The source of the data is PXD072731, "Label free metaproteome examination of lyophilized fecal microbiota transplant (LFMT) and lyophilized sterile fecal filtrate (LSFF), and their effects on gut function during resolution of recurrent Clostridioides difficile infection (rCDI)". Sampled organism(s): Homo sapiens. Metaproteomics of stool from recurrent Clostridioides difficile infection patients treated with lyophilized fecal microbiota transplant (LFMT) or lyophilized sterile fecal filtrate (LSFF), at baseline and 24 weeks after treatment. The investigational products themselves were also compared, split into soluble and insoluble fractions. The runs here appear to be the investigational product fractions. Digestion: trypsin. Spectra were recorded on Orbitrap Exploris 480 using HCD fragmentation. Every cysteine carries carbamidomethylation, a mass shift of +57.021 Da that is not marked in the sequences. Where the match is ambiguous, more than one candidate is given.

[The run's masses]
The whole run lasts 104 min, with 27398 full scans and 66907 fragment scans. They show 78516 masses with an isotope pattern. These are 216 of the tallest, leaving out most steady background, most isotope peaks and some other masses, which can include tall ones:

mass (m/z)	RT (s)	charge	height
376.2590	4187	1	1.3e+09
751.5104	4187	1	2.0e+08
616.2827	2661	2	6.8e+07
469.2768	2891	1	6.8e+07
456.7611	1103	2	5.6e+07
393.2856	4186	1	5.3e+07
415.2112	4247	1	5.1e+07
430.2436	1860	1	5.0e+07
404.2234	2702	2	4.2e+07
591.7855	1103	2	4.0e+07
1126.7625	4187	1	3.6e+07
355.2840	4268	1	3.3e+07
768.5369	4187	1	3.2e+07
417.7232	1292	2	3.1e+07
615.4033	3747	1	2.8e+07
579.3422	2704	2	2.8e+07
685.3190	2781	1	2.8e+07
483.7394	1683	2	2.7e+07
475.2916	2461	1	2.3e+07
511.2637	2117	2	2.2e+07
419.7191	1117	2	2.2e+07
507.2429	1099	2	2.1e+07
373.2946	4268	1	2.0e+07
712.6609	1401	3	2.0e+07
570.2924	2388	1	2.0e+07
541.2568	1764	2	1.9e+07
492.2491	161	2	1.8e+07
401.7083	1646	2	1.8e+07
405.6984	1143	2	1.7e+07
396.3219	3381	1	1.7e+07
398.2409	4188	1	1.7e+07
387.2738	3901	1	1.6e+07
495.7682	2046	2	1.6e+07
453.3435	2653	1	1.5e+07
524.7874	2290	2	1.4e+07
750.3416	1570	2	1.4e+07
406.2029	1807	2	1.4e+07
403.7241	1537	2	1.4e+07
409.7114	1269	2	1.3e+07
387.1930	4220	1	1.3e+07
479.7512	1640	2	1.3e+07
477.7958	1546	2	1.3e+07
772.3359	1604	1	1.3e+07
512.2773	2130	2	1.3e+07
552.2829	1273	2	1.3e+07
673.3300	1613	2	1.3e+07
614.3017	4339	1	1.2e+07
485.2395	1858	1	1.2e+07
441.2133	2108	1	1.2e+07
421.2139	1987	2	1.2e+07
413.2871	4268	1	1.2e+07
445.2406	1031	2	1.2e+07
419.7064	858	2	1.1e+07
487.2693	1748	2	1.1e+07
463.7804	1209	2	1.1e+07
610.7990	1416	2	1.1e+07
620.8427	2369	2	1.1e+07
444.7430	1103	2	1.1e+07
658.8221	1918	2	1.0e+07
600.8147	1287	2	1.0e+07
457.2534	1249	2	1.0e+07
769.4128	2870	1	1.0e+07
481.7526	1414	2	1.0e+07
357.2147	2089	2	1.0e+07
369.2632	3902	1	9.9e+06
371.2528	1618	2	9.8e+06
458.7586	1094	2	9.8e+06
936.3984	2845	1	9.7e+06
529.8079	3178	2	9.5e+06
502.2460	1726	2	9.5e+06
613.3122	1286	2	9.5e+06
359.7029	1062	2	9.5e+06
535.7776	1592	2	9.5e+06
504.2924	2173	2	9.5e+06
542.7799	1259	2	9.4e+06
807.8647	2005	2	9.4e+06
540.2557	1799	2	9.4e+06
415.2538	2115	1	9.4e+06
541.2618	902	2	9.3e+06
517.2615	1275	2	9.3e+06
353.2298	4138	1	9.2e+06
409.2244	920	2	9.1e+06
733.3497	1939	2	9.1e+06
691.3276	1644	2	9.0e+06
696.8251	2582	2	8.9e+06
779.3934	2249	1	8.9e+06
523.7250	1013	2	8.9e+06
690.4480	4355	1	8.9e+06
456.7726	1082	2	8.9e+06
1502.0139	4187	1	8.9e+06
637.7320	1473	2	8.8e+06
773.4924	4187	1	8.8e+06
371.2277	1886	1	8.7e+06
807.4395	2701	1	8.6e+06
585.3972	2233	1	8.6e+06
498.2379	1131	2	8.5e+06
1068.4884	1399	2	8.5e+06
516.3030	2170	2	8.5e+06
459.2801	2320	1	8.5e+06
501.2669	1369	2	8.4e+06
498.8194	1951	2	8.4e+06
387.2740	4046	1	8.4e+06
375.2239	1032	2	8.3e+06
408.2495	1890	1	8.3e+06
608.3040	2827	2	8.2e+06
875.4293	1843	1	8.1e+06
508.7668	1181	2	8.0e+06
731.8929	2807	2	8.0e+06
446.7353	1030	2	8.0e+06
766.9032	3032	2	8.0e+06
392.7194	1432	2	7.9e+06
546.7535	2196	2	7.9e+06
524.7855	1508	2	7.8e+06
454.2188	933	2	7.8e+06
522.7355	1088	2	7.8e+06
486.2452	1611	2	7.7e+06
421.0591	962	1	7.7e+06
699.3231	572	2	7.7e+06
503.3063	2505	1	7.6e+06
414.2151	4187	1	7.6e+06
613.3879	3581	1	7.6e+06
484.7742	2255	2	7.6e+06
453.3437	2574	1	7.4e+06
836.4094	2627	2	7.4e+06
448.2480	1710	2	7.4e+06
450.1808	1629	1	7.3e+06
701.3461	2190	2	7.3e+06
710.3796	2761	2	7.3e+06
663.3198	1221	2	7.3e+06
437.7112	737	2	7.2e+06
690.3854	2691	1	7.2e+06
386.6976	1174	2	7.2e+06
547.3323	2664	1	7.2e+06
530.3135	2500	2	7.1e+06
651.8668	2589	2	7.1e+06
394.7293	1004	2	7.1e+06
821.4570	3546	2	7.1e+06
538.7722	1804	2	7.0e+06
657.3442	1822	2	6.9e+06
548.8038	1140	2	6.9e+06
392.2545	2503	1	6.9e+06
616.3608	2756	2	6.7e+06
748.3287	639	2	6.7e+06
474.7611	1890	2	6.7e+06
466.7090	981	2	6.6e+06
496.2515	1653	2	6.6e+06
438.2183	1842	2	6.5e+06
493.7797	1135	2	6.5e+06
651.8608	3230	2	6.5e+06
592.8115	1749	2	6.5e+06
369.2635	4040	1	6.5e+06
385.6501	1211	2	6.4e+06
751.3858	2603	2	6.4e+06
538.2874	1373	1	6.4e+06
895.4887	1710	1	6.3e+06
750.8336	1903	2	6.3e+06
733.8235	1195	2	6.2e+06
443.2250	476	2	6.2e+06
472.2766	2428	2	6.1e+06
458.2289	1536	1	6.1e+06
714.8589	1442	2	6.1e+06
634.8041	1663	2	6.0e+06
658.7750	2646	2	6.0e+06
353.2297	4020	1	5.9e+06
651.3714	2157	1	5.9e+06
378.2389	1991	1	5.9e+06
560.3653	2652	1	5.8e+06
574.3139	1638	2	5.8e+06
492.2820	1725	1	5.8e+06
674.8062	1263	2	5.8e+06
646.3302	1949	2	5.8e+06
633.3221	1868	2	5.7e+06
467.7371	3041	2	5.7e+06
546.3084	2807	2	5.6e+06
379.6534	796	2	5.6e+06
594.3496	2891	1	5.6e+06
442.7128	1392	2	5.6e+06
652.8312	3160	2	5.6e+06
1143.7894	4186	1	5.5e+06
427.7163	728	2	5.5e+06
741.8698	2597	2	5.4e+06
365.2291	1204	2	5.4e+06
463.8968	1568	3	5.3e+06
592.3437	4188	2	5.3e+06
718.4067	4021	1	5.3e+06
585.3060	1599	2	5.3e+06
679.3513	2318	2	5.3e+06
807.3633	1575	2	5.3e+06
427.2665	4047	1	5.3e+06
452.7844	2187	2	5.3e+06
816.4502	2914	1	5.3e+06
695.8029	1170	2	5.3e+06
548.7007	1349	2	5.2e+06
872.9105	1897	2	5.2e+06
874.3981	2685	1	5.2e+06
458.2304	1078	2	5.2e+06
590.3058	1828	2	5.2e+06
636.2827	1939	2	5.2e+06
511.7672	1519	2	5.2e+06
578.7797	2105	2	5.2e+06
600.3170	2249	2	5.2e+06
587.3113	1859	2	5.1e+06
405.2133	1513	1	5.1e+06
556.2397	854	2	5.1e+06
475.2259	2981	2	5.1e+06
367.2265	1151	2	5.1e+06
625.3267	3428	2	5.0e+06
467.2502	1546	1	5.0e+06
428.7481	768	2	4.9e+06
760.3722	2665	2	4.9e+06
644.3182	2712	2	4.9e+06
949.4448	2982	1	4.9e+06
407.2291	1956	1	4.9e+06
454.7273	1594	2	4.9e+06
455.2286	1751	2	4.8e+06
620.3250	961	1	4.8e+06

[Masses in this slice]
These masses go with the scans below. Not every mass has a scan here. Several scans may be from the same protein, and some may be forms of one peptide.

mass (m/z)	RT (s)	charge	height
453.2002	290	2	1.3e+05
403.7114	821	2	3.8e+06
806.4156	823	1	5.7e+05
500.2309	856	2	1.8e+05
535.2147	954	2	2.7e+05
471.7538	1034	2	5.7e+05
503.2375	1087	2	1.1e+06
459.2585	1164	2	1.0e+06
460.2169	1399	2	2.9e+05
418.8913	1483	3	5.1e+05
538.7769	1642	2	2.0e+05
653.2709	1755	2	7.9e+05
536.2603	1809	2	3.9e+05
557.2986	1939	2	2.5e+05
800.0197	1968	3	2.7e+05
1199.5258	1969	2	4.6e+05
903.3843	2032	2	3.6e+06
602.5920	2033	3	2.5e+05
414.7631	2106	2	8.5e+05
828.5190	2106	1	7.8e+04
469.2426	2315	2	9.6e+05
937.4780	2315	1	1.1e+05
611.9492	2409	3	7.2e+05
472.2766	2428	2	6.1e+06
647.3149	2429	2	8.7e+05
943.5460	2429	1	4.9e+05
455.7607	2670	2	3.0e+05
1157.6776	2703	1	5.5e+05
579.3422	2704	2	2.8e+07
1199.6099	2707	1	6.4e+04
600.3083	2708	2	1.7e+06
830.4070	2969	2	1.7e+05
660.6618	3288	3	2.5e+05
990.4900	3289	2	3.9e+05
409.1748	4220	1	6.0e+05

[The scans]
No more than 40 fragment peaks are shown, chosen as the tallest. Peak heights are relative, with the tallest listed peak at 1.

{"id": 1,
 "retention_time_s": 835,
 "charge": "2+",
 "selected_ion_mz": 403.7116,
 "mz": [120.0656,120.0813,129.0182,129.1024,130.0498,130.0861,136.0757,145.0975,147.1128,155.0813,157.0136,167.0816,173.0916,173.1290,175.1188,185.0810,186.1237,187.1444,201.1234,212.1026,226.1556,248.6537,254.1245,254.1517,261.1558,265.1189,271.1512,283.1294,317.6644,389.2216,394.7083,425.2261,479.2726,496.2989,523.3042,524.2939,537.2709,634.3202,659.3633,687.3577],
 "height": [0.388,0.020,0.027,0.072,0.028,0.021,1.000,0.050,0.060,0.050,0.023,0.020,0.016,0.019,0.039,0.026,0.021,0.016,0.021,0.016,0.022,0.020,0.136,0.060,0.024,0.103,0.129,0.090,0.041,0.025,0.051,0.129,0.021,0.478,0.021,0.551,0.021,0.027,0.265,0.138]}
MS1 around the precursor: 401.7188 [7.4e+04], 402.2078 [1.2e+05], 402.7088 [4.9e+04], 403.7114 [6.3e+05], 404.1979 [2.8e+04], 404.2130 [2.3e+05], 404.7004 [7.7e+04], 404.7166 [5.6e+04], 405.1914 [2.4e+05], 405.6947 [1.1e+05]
Sequences that fit:
1) NRPGVYT: 0.90
Protein: Trypsin-2 (PRSS2, P07478) (or a close relative)
Labelled peaks: 136.0757 immonium Y | 524.2939 b5+ | 496.2989 a5+ | 120.0656 y1+ | 659.3633 a6+ | 687.3577 b6+ | 254.1245 b2-NH3+ | 425.2261 b4+ | 271.1512 b2+ | 265.1189 y2-H2O+ | 283.1294 y2+ | 254.1517 int. PGV | 394.7083 parent-H2O++ | 155.0813 int. PG

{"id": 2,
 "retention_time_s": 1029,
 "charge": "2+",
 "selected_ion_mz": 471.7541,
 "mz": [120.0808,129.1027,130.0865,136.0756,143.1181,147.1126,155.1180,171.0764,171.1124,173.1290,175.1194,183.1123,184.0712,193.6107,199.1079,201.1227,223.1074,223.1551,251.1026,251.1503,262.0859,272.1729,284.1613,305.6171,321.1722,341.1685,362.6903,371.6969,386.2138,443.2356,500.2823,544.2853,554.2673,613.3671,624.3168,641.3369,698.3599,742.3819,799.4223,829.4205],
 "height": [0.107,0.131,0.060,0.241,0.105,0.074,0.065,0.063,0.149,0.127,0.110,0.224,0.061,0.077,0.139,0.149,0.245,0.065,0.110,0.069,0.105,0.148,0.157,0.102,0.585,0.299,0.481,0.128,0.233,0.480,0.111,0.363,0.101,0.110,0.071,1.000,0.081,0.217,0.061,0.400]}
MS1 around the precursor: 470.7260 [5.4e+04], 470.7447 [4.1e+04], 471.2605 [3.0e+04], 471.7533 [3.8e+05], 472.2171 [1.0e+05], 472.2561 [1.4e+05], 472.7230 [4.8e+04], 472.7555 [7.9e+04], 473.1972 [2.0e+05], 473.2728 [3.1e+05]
Sequences that fit:
1) ISTPTGPGGR: 0.99
Protein: Enteropeptidase (TMPRSS15, P98073)
Labelled peaks: 641.3369 y7+ | 321.1722 y7++ | 362.6903 y8-H2O++ | 443.2356 y5+ | 829.4205 y9+ | 544.2853 y6+ | 386.2138 y4+ | 183.1123 b2-H2O+ | 742.3819 y8+ | 284.1613 b3-H2O+ | 171.1124 int. TP-CO | 201.1227 b2+ | 199.1079 int. TP | 371.6969 y8++ | 173.1290 a2+ | 175.1194 y1+ | 624.3168 y7-NH3+

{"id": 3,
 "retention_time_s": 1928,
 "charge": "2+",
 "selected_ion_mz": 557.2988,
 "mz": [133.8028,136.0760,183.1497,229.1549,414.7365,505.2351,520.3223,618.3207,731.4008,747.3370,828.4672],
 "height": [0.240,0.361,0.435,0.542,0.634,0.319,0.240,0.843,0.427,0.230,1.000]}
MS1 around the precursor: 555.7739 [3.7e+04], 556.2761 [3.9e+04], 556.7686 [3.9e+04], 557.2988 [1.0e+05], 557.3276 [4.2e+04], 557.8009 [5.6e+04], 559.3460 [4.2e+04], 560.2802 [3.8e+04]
Sequences that fit:
1) ADVPLLSNER: 0.90
Protein: Enteropeptidase (TMPRSS15, P98073)
Labelled peaks: 828.4672 y7+ | 618.3207 y5+ | 414.7365 y7++ | 731.4008 y6+ | 505.2351 y4+

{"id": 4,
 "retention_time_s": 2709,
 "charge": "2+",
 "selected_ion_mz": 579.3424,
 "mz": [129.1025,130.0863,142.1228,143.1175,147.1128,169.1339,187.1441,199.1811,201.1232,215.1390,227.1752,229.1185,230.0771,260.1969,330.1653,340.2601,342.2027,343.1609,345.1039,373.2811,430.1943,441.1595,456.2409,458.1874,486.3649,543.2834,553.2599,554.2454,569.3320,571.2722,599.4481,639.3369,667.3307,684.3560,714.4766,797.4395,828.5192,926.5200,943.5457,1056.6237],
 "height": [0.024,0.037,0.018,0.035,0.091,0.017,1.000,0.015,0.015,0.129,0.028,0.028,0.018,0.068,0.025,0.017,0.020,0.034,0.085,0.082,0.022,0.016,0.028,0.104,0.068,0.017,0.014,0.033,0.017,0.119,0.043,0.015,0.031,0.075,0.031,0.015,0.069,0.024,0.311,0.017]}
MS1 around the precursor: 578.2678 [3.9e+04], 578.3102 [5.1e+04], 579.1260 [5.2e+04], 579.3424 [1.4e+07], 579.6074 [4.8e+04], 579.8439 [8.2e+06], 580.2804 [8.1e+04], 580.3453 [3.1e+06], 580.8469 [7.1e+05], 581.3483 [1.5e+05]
Sequences that fit:
1) TLDNDILLIK: 0.99
Protein: Trypsin-2 (PRSS2, P07478)
Labelled peaks: 187.1441 a2+ | 943.5457 y8+ | 215.1390 b2+ | 458.1874 int. LDND | 147.1128 y1+ | 345.1039 int. DND | 373.2811 y3+ | 828.5192 y7+ | 260.1969 y2+ | 486.3649 y4+ | 599.4481 y5+ | 130.0863 y1-NH3+ | 343.1609 int. LDN | 714.4766 y6+ | 229.1185 int. LD | 227.1752 int. IL | 330.1653 b3+ | 129.1025 y1-H2O+ | 926.5200 y8-NH3+ | 342.2027 int. DIL | 230.0771 int. DN | 340.2601 int. ILL | 1056.6237 y9+ | 199.1811 int. IL-CO | 201.1232 int. LD-CO

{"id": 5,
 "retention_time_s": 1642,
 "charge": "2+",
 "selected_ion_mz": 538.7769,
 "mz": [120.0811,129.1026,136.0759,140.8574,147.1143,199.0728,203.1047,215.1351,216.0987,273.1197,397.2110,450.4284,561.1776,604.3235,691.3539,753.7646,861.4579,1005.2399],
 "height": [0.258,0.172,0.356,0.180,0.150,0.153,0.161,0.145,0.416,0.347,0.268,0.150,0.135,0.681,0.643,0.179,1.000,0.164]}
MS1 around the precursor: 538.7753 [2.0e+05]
Sequences that fit:
1) SQGLSPFGQR: 0.90
Protein: Dipeptidase 1 (DPEP1, P16444)
Labelled peaks: 861.4579 y8+ | 604.3235 y5+ | 691.3539 y6+ | 216.0987 b2+ | 273.1197 b3+ | 120.0811 immonium F | 199.0728 b2-NH3+

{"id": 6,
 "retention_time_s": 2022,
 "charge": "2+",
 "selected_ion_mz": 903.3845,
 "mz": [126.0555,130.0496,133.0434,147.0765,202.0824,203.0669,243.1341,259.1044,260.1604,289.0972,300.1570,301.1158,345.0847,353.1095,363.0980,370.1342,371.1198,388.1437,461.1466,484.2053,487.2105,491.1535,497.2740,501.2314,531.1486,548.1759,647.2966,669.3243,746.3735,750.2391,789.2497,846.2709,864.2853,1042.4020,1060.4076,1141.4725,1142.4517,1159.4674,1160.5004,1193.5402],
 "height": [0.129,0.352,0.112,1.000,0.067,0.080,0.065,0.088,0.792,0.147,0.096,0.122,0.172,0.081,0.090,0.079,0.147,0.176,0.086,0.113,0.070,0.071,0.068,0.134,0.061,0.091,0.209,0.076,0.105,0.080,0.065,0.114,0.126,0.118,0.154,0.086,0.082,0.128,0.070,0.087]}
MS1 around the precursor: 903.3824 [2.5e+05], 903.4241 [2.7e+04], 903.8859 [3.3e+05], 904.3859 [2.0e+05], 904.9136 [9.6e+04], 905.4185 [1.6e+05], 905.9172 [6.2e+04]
Sequences that fit:
1) DSCQGDSGGPVVSNGELQ: 0.99
Protein: Trypsin-2 (PRSS2, P07478)
Labelled peaks: 147.0765 y1+ | 260.1604 y2+ | 130.0496 y1-NH3+ | 647.2966 y6+ | 388.1437 int. QGDS | 345.0847 b3-H2O+ | 1060.4076 b11+ | 289.0972 int. CQ | 1159.4674 b12+ | 864.2853 b9+ | 301.1158 int. QGD | 1042.4020 b11-H2O+ | 846.2709 b9-H2O+ | 133.0434 immonium C(cam) | 746.3735 y7+ | 300.1570 int. GEL | 548.1759 b5+ | 363.0980 b3+ | 259.1044 int. SNG | 1141.4725 b12-H2O+ | 461.1466 int. CQGD | 1142.4517 b12-NH3+ | 203.0669 b2+ | 750.2391 b7+ | 491.1535 b4+ | 497.2740 int. PVVSN | 202.0824 int. SN | 789.2497 b8-H2O+ | 243.1341 y2-NH3+ | 531.1486 b5-NH3+

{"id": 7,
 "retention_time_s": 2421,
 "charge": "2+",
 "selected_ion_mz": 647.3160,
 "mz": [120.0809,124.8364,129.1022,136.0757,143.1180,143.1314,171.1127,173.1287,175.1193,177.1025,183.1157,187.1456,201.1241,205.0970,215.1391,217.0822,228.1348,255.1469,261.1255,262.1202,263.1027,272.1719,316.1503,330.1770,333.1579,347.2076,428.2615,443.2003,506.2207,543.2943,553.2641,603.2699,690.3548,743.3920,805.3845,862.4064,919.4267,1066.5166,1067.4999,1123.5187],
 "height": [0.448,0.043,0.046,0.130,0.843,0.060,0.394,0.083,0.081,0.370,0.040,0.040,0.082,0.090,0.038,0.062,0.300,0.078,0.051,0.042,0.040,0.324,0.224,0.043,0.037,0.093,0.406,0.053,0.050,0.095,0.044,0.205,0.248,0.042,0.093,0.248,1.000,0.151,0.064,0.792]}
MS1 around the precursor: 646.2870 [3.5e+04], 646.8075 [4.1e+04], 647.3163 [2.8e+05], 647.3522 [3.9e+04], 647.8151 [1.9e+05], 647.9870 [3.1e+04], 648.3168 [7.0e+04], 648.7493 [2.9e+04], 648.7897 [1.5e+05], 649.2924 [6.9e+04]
Sequences that fit:
1) AVGFGGDFDGVPR: 0.99
Protein: Dipeptidase 1 (DPEP1, P16444)
Labelled peaks: 919.4267 y9+ | 143.1180 a2+ | 1123.5187 y11+ | 120.0809 immonium F | 428.2615 y4+ | 171.1127 b2+ | 177.1025 int. GF-CO | 272.1719 y2+ | 228.1348 b3+ | 862.4064 y8+ | 690.3548 y6+ | 543.2943 y5+ | 805.3845 y7+ | 205.0970 int. GF | 175.1193 y1+ | 255.1469 y2-NH3+ | 262.1202 int. GFG | 263.1027 int. DF

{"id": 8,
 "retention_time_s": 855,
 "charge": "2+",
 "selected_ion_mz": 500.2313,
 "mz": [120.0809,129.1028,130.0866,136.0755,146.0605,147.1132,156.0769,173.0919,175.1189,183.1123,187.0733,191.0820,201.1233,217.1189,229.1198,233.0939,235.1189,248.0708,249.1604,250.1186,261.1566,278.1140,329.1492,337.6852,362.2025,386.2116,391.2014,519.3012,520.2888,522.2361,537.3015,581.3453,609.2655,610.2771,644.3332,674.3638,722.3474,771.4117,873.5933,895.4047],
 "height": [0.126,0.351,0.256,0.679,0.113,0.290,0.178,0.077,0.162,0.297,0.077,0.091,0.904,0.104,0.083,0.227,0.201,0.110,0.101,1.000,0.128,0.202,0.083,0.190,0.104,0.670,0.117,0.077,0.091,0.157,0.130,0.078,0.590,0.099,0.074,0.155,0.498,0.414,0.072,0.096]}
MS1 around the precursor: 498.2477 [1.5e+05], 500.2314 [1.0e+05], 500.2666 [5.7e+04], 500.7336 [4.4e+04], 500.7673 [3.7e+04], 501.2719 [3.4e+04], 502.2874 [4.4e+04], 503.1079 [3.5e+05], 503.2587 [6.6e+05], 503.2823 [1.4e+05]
Sequences that fit:
1) NYISCTNK: 0.99
Protein: Dipeptidase 1 (DPEP1, P16444)
Labelled peaks: 250.1186 a2+ | 201.1233 int. IS | 136.0755 immonium Y | 609.2655 y5+ | 722.3474 y6+ | 129.1028 y1-H2O+ | 183.1123 int. IS-H2O | 147.1132 y1+ | 130.0866 y1-NH3+ | 278.1140 b2+ | 522.2361 y4+ | 261.1566 y2+ | 391.2014 b3+ | 248.0708 int. SC | 362.2025 y3+

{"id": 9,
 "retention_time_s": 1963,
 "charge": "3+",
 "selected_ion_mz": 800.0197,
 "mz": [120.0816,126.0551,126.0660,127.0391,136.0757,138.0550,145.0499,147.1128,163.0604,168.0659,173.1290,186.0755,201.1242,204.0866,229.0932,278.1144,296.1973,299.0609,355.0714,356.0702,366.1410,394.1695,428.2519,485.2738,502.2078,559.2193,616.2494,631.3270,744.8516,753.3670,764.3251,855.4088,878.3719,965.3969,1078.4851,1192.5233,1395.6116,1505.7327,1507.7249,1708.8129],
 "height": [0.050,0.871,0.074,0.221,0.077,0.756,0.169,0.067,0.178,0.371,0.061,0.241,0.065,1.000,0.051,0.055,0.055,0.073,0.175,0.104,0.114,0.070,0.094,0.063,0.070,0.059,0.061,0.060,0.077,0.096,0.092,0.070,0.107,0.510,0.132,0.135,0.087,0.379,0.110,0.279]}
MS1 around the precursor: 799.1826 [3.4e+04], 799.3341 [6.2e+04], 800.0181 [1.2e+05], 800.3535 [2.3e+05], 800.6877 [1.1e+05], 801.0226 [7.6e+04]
Sequences that fit:
1) LSIN(HexNAc2Hex3)ISNDQNMEK: 0.90
Protein: Enteropeptidase (TMPRSS15, P98073)
Labelled peaks: 204.0866 HexNAc | 138.0550 HexNAc fragment | 965.3969 y8+ | 1505.7327 Y0+ | 168.0659 HexNAc-2H2O | 1708.8129 Y1+ | 186.0755 HexNAc-H2O | 1192.5233 y10+ | 1078.4851 y9+ | 366.1410 HexHexNAc | 878.3719 y7+ | 753.3670 Y0++ | 428.2519 b4+ | 764.3251 y6+ | 147.1128 y1+ | 201.1242 b2+ | 173.1290 a2+ | 296.1973 b3-H2O+

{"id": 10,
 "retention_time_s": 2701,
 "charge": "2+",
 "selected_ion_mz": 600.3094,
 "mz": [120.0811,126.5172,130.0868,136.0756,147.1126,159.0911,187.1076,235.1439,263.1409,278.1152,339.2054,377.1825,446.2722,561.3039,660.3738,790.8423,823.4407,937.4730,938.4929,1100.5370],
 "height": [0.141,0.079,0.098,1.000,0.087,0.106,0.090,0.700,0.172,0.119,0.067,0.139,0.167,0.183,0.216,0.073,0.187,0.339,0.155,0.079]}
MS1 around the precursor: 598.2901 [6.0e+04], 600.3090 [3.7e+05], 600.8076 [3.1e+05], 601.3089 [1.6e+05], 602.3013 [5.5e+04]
Sequences that fit:
1) VYNYVDWIK: 0.99
Protein: Trypsin-2 (PRSS2, P07478) (or a close relative)
Labelled peaks: 136.0756 immonium Y | 235.1439 a2+ | 937.4730 y7+ | 660.3738 y5+ | 823.4407 y6+ | 561.3039 y4+ | 263.1409 b2+ | 446.2722 y3+ | 377.1825 b3+ | 278.1152 int. YN | 159.0911 immonium W | 130.0868 y1-NH3+ | 147.1126 y1+ | 1100.5370 y8+

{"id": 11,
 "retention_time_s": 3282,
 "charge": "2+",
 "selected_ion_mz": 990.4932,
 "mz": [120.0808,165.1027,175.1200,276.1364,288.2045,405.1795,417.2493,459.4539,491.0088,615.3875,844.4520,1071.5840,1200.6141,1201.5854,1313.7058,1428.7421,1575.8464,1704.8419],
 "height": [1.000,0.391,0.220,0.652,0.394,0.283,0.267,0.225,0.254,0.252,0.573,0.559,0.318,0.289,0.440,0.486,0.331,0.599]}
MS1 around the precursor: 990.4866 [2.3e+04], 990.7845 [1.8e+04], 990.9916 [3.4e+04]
Sequences that fit:
1) FQEFDLENINDVVEIR: 0.99
Protein: Enteropeptidase (TMPRSS15, P98073)
Labelled peaks: 120.0808 immonium F | 276.1364 b2+ | 1704.8419 y14+ | 844.4520 y7+ | 1071.5840 y9+ | 1428.7421 y12+ | 1313.7058 y11+ | 288.2045 y2+ | 1200.6141 y10+ | 405.1795 b3+ | 417.2493 y3+ | 615.3875 y5+ | 175.1200 y1+

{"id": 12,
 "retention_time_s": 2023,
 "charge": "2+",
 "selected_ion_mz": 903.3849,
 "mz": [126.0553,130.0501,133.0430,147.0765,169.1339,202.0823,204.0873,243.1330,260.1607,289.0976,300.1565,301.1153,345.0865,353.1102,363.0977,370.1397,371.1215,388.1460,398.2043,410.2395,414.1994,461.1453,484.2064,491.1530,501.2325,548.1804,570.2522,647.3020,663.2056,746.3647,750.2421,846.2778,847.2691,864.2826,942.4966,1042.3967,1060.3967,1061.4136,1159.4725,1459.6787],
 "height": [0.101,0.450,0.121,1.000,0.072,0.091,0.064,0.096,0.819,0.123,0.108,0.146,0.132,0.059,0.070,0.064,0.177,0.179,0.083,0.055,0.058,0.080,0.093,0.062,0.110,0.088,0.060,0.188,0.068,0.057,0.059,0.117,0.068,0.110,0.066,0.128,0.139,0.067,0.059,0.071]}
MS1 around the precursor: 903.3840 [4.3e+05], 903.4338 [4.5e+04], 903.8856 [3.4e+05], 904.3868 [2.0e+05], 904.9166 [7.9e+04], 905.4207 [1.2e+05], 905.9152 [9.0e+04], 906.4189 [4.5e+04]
The same precursor as scan 6 and at about the same time. Shared peaks include scan 6's b7+, b9+, b11+, b12+, y1+, y2+, y6+ and y7+.
Sequences that fit:
1) DSCQGDSGGPVVSNGELQ: 0.99
Protein: Trypsin-2 (PRSS2, P07478)
Labelled peaks: 147.0765 y1+ | 260.1607 y2+ | 130.0501 y1-NH3+ | 647.3020 y6+ | 388.1460 int. QGDS | 301.1153 int. QGD | 1060.3967 b11+ | 345.0865 b3-H2O+ | 1042.3967 b11-H2O+ | 289.0976 int. CQ | 133.0430 immonium C(cam) | 846.2778 b9-H2O+ | 864.2826 b9+ | 300.1565 int. GEL | 243.1330 y2-NH3+ | 202.0823 int. SN | 548.1804 b5+ | 461.1453 int. CQGD | 363.0977 b3+ | 663.2056 b6+ | 942.4966 y9+ | 491.1530 b4+ | 1159.4725 b12+ | 750.2421 b7+ | 414.1994 int. NGEL | 746.3647 y7+

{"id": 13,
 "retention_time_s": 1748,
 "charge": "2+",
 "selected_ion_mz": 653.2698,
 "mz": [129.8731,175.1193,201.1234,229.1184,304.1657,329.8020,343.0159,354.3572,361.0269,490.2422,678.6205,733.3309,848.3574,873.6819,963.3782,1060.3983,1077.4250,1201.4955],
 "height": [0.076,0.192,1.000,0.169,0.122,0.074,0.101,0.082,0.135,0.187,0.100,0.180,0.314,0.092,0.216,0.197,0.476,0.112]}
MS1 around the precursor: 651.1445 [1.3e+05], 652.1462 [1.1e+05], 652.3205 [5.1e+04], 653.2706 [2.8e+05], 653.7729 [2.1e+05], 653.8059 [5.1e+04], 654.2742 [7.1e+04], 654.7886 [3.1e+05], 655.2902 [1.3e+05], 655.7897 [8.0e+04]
Sequences that fit:
1) DLNDDNEWER: 0.99
Protein: Enteropeptidase (TMPRSS15, P98073)
Labelled peaks: 201.1234 a2+ | 1077.4250 y8+ | 848.3574 y6+ | 963.3782 y7+ | 1060.3983 y8-NH3+ | 175.1193 y1+ | 490.2422 y3+ | 733.3309 y5+ | 229.1184 b2+ | 304.1657 y2+

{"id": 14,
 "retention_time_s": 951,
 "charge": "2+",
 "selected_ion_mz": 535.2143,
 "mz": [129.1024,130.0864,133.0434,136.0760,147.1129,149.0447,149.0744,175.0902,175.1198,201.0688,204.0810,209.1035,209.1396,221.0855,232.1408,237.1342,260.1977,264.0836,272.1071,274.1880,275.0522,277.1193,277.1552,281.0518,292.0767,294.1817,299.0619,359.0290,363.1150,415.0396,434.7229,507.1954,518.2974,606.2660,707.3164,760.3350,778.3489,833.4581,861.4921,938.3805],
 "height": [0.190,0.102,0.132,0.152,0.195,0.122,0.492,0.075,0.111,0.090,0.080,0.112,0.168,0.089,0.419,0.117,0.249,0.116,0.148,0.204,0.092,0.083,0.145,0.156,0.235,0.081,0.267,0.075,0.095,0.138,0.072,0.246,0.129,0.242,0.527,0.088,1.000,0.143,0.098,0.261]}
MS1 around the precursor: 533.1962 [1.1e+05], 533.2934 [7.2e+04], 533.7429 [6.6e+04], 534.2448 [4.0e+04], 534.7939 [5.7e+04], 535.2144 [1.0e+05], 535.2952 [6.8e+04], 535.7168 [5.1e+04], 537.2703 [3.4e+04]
Sequences that fit:
1) MCATVCDGR: 0.99
Protein: Enteropeptidase (TMPRSS15, P98073)
Labelled peaks: 778.3489 y7+ | 707.3164 y6+ | 232.1408 y2+ | 938.3805 y8+ | 507.1954 y4+ | 606.2660 y5+ | 292.0767 b2+ | 133.0434 immonium C(cam) | 264.0836 a2+ | 175.1198 y1+ | 363.1150 b3+ | 760.3350 y7-H2O+

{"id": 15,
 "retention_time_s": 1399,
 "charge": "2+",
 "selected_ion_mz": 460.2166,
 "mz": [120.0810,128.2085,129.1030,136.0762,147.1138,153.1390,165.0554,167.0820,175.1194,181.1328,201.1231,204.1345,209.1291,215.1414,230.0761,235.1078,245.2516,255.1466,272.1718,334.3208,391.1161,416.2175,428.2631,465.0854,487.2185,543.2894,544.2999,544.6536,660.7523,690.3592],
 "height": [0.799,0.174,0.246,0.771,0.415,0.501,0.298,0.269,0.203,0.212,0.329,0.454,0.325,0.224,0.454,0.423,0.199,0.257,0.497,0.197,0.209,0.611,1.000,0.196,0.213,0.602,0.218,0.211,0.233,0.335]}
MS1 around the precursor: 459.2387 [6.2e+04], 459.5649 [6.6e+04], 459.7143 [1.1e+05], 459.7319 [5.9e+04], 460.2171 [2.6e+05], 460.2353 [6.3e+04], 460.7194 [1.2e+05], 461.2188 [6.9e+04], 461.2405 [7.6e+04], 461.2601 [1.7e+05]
Compared with scan 7, the neutral mass is about 374.20 Da lighter. Shared peaks include that scan's y1+, y2+, y4+, y5+ and y6+.
Sequences that fit:
1) GGDFDGVPR: 0.99
Protein: Dipeptidase 1 (DPEP1, P16444)
Labelled peaks: 428.2631 y4+ | 120.0810 immonium F | 543.2894 y5+ | 272.1718 y2+ | 230.0761 b3+ | 690.3592 y6+ | 255.1466 y2-NH3+ | 175.1194 y1+

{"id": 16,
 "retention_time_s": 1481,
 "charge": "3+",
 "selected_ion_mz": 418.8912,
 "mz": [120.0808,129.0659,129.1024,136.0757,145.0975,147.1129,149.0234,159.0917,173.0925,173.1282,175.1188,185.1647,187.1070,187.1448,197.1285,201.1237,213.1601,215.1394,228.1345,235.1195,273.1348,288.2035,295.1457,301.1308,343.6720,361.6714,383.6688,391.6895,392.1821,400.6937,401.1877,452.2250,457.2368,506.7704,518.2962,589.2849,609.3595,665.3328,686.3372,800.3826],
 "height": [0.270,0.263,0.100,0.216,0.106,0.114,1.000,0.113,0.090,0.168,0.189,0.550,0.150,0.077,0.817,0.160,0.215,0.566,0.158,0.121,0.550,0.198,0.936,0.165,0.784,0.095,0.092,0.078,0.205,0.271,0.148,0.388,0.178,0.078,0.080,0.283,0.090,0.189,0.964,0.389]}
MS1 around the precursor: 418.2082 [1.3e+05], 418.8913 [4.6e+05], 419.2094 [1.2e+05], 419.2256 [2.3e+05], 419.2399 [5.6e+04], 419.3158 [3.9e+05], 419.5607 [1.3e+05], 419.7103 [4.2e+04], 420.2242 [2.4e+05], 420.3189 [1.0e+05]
Sequences that fit:
1) EIVINPHYNR: 0.99
Protein: Enteropeptidase (TMPRSS15, P98073)
Labelled peaks: 686.3372 y5+ | 295.1457 y4++ | 343.6720 y5++ | 215.1394 a2+ | 185.1647 int. IV-CO | 273.1348 int. HY-CO | 800.3826 y6+ | 452.2250 y3+ | 589.2849 y4+ | 400.6937 y6++ | 136.0757 immonium Y | 213.1601 int. IV | 392.1821 y6-NH3++ | 175.1188 y1+ | 457.2368 y7++ | 301.1308 int. HY | 228.1345 int. IN | 235.1195 int. PH | 506.7704 y8++

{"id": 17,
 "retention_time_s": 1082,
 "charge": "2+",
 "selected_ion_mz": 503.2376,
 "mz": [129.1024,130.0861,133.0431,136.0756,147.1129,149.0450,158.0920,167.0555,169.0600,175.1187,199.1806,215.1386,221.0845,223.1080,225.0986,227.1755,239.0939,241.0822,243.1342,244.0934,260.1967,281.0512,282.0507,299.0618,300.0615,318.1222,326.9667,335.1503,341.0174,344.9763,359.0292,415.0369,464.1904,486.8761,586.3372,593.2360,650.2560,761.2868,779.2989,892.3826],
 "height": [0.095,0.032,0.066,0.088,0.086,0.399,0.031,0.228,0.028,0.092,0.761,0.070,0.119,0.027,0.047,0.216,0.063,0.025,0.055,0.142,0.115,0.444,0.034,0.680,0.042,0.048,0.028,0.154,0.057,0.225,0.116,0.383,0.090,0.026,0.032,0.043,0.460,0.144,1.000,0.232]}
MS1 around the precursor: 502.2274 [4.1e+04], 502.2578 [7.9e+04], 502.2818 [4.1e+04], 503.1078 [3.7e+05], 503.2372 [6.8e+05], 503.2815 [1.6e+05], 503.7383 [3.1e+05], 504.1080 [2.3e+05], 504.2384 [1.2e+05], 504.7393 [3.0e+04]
Sequences that fit:
1) LLEGEECR: 0.99
Protein: Keratin, type II cytoskeletal 2 epidermal (KRT2, P35908) (or a close relative), a common contaminant
Labelled peaks: 779.2989 y6+ | 199.1806 a2+ | 650.2560 y5+ | 892.3826 y7+ | 227.1755 b2+ | 335.1503 y2+ | 761.2868 y6-H2O+ | 175.1187 y1+ | 464.1904 y3+ | 215.1386 int. LE-CO | 133.0431 immonium C(cam) | 243.1342 int. LE | 318.1222 y2-NH3+ | 593.2360 y4+ | 158.0920 y1-NH3+

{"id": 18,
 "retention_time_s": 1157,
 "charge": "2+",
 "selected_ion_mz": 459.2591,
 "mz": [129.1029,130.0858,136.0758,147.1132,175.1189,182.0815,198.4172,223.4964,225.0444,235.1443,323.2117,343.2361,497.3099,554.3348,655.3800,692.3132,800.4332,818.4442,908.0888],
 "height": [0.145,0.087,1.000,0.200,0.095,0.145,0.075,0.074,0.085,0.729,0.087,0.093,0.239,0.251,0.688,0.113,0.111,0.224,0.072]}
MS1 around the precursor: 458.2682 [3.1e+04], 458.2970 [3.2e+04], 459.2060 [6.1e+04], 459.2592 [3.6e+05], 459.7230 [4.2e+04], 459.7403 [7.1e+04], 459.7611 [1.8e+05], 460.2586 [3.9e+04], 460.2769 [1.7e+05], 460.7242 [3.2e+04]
Sequences that fit:
1) VYTGPGPVK: 0.99
Protein: Enteropeptidase (TMPRSS15, P98073)
Labelled peaks: 136.0758 immonium Y | 235.1443 a2+ | 655.3800 y7+ | 554.3348 y6+ | 497.3099 y5+ | 818.4442 y8+ | 147.1132 y1+ | 129.1029 y1-H2O+ | 800.4332 y8-H2O+ | 343.2361 y3+ | 130.0858 y1-NH3+

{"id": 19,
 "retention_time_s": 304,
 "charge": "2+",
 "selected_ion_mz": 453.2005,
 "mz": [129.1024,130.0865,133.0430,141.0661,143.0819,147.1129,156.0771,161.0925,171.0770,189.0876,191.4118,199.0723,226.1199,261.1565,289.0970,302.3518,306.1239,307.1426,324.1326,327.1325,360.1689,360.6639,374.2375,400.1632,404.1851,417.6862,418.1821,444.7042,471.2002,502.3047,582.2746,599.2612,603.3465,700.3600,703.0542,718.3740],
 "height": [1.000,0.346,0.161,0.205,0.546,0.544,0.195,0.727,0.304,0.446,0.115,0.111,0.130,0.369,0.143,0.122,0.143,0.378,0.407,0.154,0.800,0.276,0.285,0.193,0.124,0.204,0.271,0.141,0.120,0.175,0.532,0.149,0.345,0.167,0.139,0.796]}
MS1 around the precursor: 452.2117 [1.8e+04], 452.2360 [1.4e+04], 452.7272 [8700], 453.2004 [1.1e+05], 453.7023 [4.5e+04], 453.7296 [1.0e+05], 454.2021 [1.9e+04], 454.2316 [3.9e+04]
Sequences that fit:
1) ADHFQCK: 0.99
Protein: Enteropeptidase (TMPRSS15, P98073)
Labelled peaks: 129.1024 y1-H2O+ | 360.1689 y5++ | 147.1129 y1+ | 582.2746 y4+ | 324.1326 b3+ | 307.1426 y2+ | 130.0865 y1-NH3+ | 418.1821 y3-NH3+ | 417.6862 y6++ | 400.1632 int. DHF | 133.0430 immonium C(cam) | 599.2612 b5+ | 306.1239 b3-H2O+ | 471.2002 b4+

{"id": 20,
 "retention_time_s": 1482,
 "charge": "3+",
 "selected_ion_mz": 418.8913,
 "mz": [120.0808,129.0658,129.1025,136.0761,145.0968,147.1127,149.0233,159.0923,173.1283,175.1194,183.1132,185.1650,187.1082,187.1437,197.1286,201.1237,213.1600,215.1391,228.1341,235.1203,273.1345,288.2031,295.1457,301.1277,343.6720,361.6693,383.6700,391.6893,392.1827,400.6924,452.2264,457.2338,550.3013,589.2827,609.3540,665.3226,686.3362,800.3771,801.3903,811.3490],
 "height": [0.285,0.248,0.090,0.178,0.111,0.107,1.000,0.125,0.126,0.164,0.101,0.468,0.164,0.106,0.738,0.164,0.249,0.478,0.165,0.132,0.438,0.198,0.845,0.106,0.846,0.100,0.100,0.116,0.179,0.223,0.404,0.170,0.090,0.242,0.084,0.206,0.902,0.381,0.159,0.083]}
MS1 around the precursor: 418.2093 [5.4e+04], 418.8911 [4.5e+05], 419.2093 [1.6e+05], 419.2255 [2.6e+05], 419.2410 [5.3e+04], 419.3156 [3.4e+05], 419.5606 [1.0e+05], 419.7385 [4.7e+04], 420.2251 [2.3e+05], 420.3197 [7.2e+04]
Same precursor as scan 16 and at about the same time. Shared peaks include scan 16's y3+, y4+, y4++, y5+, y5++, y6+, y6++ and y7++.
Sequences that fit:
1) EIVINPHYNR: 0.99
Protein: Enteropeptidase (TMPRSS15, P98073)
Labelled peaks: 686.3362 y5+ | 343.6720 y5++ | 295.1457 y4++ | 215.1391 a2+ | 185.1650 int. IV-CO | 273.1345 int. HY-CO | 452.2264 y3+ | 800.3771 y6+ | 213.1600 int. IV | 589.2827 y4+ | 400.6924 y6++ | 392.1827 y6-NH3++ | 136.0761 immonium Y | 457.2338 y7++ | 228.1341 int. IN | 175.1194 y1+ | 235.1203 int. PH | 301.1277 int. HY

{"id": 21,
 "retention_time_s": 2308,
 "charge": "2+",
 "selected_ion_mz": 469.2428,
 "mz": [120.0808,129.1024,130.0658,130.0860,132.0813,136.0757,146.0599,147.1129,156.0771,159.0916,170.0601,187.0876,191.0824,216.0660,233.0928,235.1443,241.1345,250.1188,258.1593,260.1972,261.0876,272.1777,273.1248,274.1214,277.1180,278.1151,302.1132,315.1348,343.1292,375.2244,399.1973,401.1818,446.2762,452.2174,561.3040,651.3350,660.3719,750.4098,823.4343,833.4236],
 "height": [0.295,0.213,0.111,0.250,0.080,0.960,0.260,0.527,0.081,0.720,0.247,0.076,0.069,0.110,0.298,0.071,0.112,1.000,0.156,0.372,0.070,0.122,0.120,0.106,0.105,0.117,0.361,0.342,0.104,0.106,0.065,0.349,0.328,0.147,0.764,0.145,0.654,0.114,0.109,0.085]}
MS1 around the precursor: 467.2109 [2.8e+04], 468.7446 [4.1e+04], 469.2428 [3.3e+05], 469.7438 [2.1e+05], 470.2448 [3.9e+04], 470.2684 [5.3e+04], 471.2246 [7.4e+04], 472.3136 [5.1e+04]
Relative to scan 10, this peptide measures about 262.13 Da lighter. Shared peaks include that scan's y1+, y3+, y4+, y5+ and y6+.
Sequences that fit:
1) NYVDWIK: 0.99
Protein: Trypsin-2 (PRSS2, P07478) (or a close relative)
Labelled peaks: 250.1188 a2+ | 136.0757 immonium Y | 561.3040 y4+ | 159.0916 immonium W | 660.3719 y5+ | 147.1129 y1+ | 260.1972 y2+ | 302.1132 int. DW | 401.1818 int. VDW | 446.2762 y3+ | 130.0860 y1-NH3+ | 129.1024 y1-H2O+ | 278.1151 b2+ | 823.4343 y6+ | 274.1214 int. DW-CO | 261.0876 b2-NH3+

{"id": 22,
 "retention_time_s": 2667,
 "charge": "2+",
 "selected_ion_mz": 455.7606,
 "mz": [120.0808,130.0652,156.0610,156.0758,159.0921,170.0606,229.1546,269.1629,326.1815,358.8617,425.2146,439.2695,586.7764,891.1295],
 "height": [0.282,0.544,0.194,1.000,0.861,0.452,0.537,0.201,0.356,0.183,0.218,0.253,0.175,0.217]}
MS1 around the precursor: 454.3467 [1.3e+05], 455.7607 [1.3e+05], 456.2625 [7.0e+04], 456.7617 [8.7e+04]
Sequences that fit:
1) WTAILGLH: 0.99
Protein: Enteropeptidase (TMPRSS15, P98073)
Labelled peaks: 156.0758 y1+ | 159.0921 immonium W | 326.1815 y3+ | 439.2695 y4+ | 269.1629 y2+

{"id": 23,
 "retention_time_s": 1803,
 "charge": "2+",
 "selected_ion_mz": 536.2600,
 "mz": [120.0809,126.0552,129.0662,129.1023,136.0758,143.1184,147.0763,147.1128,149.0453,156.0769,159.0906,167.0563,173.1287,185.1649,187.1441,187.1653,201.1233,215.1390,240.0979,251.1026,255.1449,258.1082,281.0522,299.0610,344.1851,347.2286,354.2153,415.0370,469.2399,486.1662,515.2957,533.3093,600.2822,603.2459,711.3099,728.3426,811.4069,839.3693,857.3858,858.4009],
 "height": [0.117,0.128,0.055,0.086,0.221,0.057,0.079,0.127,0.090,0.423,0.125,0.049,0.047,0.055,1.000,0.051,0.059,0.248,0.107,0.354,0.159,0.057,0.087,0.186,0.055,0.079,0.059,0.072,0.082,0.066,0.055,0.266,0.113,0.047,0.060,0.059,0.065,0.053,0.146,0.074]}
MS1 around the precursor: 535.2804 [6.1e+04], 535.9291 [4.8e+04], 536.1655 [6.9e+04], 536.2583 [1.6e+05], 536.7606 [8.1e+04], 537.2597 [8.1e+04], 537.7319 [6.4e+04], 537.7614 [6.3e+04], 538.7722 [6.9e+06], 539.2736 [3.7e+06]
Sequences that fit:
1) TLEQMDVVH: 0.99
Protein: Dipeptidase 1 (DPEP1, P16444)
Labelled peaks: 187.1441 a2+ | 156.0769 y1+ | 215.1390 b2+ | 255.1449 y2+ | 857.3858 y7+ | 600.2822 y5+ | 240.0979 int. EQ-H2O | 469.2399 y4+ | 711.3099 y6-NH3+ | 354.2153 y3+ | 728.3426 y6+ | 258.1082 int. EQ | 344.1851 b3+ | 839.3693 y7-H2O+

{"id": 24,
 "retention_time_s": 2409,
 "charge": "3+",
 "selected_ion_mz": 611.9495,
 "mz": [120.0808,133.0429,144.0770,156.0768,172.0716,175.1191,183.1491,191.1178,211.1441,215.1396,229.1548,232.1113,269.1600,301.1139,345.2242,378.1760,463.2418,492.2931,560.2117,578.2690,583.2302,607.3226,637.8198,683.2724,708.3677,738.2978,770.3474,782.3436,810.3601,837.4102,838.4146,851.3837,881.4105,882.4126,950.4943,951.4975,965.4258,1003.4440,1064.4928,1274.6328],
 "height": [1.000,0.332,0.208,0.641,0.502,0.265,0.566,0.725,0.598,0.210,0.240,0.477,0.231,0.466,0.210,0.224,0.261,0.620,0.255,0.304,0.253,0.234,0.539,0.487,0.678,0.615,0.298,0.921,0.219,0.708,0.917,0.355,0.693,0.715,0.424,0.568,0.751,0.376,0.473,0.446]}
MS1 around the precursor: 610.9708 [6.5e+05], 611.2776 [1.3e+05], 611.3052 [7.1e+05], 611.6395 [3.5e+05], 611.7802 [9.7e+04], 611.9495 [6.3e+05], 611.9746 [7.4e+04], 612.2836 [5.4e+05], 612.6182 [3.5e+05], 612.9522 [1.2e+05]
Sequences that fit:
1) NGECVPLVNLCDGHLH: 0.99
Protein: Enteropeptidase (TMPRSS15, P98073)
Labelled peaks: 965.4258 y8+ | 156.0768 y1+ | 738.2978 y6+ | 637.8198 y11++ | 172.0716 b2+ | 1064.4928 y9+ | 301.1139 b3+ | 1274.6328 y11+ | 851.3837 y7+ | 133.0429 immonium C(cam) | 578.2690 y5+ | 770.3474 b7+ | 463.2418 y4+ | 560.2117 b5+ | 269.1600 y2+ | 144.0770 a2+

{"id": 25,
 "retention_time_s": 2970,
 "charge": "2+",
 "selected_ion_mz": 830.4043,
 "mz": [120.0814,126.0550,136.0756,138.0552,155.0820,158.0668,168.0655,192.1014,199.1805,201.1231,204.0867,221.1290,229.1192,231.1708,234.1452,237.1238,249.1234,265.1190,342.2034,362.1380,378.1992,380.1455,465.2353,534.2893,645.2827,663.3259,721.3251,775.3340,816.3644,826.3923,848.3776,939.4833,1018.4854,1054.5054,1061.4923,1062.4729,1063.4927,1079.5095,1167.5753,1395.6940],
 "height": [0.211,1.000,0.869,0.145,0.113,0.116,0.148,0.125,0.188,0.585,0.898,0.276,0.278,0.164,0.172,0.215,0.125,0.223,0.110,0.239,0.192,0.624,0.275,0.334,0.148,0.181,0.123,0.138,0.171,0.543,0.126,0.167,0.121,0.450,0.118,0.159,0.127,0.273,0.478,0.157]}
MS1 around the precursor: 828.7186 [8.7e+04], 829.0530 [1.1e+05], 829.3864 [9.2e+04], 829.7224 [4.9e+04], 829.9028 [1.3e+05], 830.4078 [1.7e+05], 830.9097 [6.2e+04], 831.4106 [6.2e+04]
Sequences that fit:
1) YTDILDIYEGVGSSK: 0.90
Protein: Enteropeptidase (TMPRSS15, P98073)
Labelled peaks: 136.0756 immonium Y | 380.1455 b3+ | 201.1231 int. DI-CO | 826.3923 y8+ | 1167.5753 y11+ | 1054.5054 y10+ | 534.2893 y6+ | 229.1192 int. DI | 362.1380 b3-H2O+ | 265.1190 b2+ | 237.1238 a2+ | 378.1992 y4+ | 663.3259 y7+ | 234.1452 y2+ | 939.4833 y9+ | 1395.6940 y13+ | 342.2034 int. DIL

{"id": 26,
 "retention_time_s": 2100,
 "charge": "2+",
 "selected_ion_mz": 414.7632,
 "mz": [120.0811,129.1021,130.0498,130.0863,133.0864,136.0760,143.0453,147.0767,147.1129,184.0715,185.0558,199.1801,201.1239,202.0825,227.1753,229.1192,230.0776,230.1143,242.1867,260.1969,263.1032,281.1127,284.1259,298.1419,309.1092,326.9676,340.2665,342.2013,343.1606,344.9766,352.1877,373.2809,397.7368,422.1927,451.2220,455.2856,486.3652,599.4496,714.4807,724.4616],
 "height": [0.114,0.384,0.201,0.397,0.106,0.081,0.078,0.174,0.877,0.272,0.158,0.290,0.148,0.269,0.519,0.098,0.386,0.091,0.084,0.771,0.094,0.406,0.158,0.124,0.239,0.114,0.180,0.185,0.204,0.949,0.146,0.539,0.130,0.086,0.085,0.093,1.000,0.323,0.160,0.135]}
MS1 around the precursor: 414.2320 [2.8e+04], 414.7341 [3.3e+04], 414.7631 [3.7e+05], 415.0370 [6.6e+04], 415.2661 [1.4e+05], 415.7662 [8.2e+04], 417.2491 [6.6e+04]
Compared with scan 4, the neutral mass is about 329.16 Da lighter. Recurring here: scan 4's y1+, y2+, y3+, y4+, y5+ and y6+.
Sequences that fit:
1) NDILLIK: 0.99
Protein: Trypsin-2 (PRSS2, P07478)
Labelled peaks: 486.3652 y4+ | 147.1129 y1+ | 260.1969 y2+ | 373.2809 y3+ | 227.1753 int. IL | 130.0863 y1-NH3+ | 230.0776 b2+ | 129.1021 y1-H2O+ | 599.4496 y5+ | 199.1801 int. IL-CO | 202.0825 a2+ | 343.1606 b3+ | 342.2013 int. DIL | 714.4807 y6+ | 201.1239 int. DI-CO | 229.1192 int. DI | 455.2856 int. DILL | 242.1867 y2-H2O+

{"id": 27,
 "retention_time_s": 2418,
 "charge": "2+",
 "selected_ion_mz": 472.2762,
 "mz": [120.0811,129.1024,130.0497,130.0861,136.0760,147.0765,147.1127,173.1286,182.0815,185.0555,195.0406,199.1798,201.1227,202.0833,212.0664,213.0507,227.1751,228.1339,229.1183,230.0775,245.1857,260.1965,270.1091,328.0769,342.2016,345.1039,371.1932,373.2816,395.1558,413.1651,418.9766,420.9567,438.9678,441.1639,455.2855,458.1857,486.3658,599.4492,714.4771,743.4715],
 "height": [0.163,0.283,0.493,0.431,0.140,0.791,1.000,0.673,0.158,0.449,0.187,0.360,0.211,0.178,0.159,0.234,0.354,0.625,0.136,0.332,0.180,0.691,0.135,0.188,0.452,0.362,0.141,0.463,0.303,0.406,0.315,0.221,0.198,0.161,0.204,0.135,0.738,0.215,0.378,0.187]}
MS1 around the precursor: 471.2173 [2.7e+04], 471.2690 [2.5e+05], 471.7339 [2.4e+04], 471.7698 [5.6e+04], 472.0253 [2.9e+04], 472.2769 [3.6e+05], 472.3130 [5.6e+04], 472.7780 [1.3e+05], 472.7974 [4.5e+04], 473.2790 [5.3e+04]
Compared with scan 26, this peptide measures about 115.03 Da heavier. Recurring here: that scan's y1+, y2+, y3+, y4+, y5+ and y6+. Moved by the same mass: scan 26's b2+ to 345.1039 (b3+ here), b3+ to 458.1857 (b4+ here).
Sequences that fit:
1) DNDILLIK: 0.99
Protein: Trypsin-2 (PRSS2, P07478)
Labelled peaks: 147.1127 y1+ | 486.3658 y4+ | 260.1965 y2+ | 373.2816 y3+ | 342.2016 int. DIL | 130.0861 y1-NH3+ | 714.4771 y6+ | 345.1039 b3+ | 199.1798 int. IL-CO | 227.1751 int. IL | 230.0775 b2+ | 129.1024 y1-H2O+ | 213.0507 b2-NH3+ | 599.4492 y5+ | 201.1227 int. DI-CO | 455.2855 int. DILL | 328.0769 b3-NH3+ | 202.0833 a2+ | 441.1639 b4-NH3+ | 212.0664 b2-H2O+ | 229.1183 int. DI | 458.1857 b4+

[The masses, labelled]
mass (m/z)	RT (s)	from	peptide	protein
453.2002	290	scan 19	ADHFQCK	TMPRSS15
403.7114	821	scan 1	NRPGVYT	PRSS2 (or a close relative)
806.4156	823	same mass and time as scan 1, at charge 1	NRPGVYT	PRSS2 (or a close relative)
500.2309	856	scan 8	NYISCTNK	DPEP1
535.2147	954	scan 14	MCATVCDGR	TMPRSS15
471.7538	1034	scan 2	ISTPTGPGGR	TMPRSS15
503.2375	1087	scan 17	LLEGEECR	KRT2 (or a close relative), a contaminant
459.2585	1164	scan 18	VYTGPGPVK	TMPRSS15
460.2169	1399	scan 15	GGDFDGVPR	DPEP1
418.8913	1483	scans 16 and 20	EIVINPHYNR	TMPRSS15
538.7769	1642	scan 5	SQGLSPFGQR	DPEP1
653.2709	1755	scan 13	DLNDDNEWER	TMPRSS15
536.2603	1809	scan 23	TLEQMDVVH	DPEP1
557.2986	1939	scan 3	ADVPLLSNER	TMPRSS15
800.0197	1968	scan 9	LSIN(HexNAc2Hex3)ISNDQNMEK	TMPRSS15
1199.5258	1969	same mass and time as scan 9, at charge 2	LSIN(HexNAc2Hex3)ISNDQNMEK	TMPRSS15
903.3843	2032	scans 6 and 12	DSCQGDSGGPVVSNGELQ	PRSS2
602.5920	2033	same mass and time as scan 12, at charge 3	DSCQGDSGGPVVSNGELQ	PRSS2
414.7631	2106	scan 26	NDILLIK	PRSS2
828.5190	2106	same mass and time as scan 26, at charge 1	NDILLIK	PRSS2
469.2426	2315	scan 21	NYVDWIK	PRSS2 (or a close relative)
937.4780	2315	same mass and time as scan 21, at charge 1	NYVDWIK	PRSS2 (or a close relative)
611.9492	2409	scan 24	NGECVPLVNLCDGHLH	TMPRSS15
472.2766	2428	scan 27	DNDILLIK	PRSS2
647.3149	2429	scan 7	AVGFGGDFDGVPR	DPEP1
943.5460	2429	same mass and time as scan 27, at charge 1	DNDILLIK	PRSS2
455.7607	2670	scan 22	WTAILGLH	TMPRSS15
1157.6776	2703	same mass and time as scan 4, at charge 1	TLDNDILLIK	PRSS2
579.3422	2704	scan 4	TLDNDILLIK	PRSS2
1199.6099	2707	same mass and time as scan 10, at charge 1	VYNYVDWIK	PRSS2 (or a close relative)
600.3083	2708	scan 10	VYNYVDWIK	PRSS2 (or a close relative)
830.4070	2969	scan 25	YTDILDIYEGVGSSK	TMPRSS15
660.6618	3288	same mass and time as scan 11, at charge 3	FQEFDLENINDVVEIR	TMPRSS15
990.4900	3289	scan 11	FQEFDLENINDVVEIR	TMPRSS15
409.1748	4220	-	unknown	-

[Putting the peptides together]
- Scans 1, 4, 6, 10, 12, 21, 26 and 27: 7 peptides of Trypsin-2 (PRSS2, P07478). These scans cover residues 103-112, 194-211, 224-230 and 232-240 of its 247 residues. 3 of the peptides could also come from a close relative.
- Scans 2, 3, 9, 11, 13, 14, 16, 18, 19, 20, 22, 24 and 25: 12 peptides of Enteropeptidase (TMPRSS15, P98073). These scans cover residues 220-228, 276-290, 359-368, 394-403, 437-449, 568-583, 595-603, 645-667, 837-844, 861-870 and 931-940 of its 1019 residues.
- Scans 5, 7, 8, 15 and 23: 5 peptides of Dipeptidase 1 (DPEP1, P16444). These scans cover residues 98-106, 189-198, 270-277 and 298-310 of its 411 residues.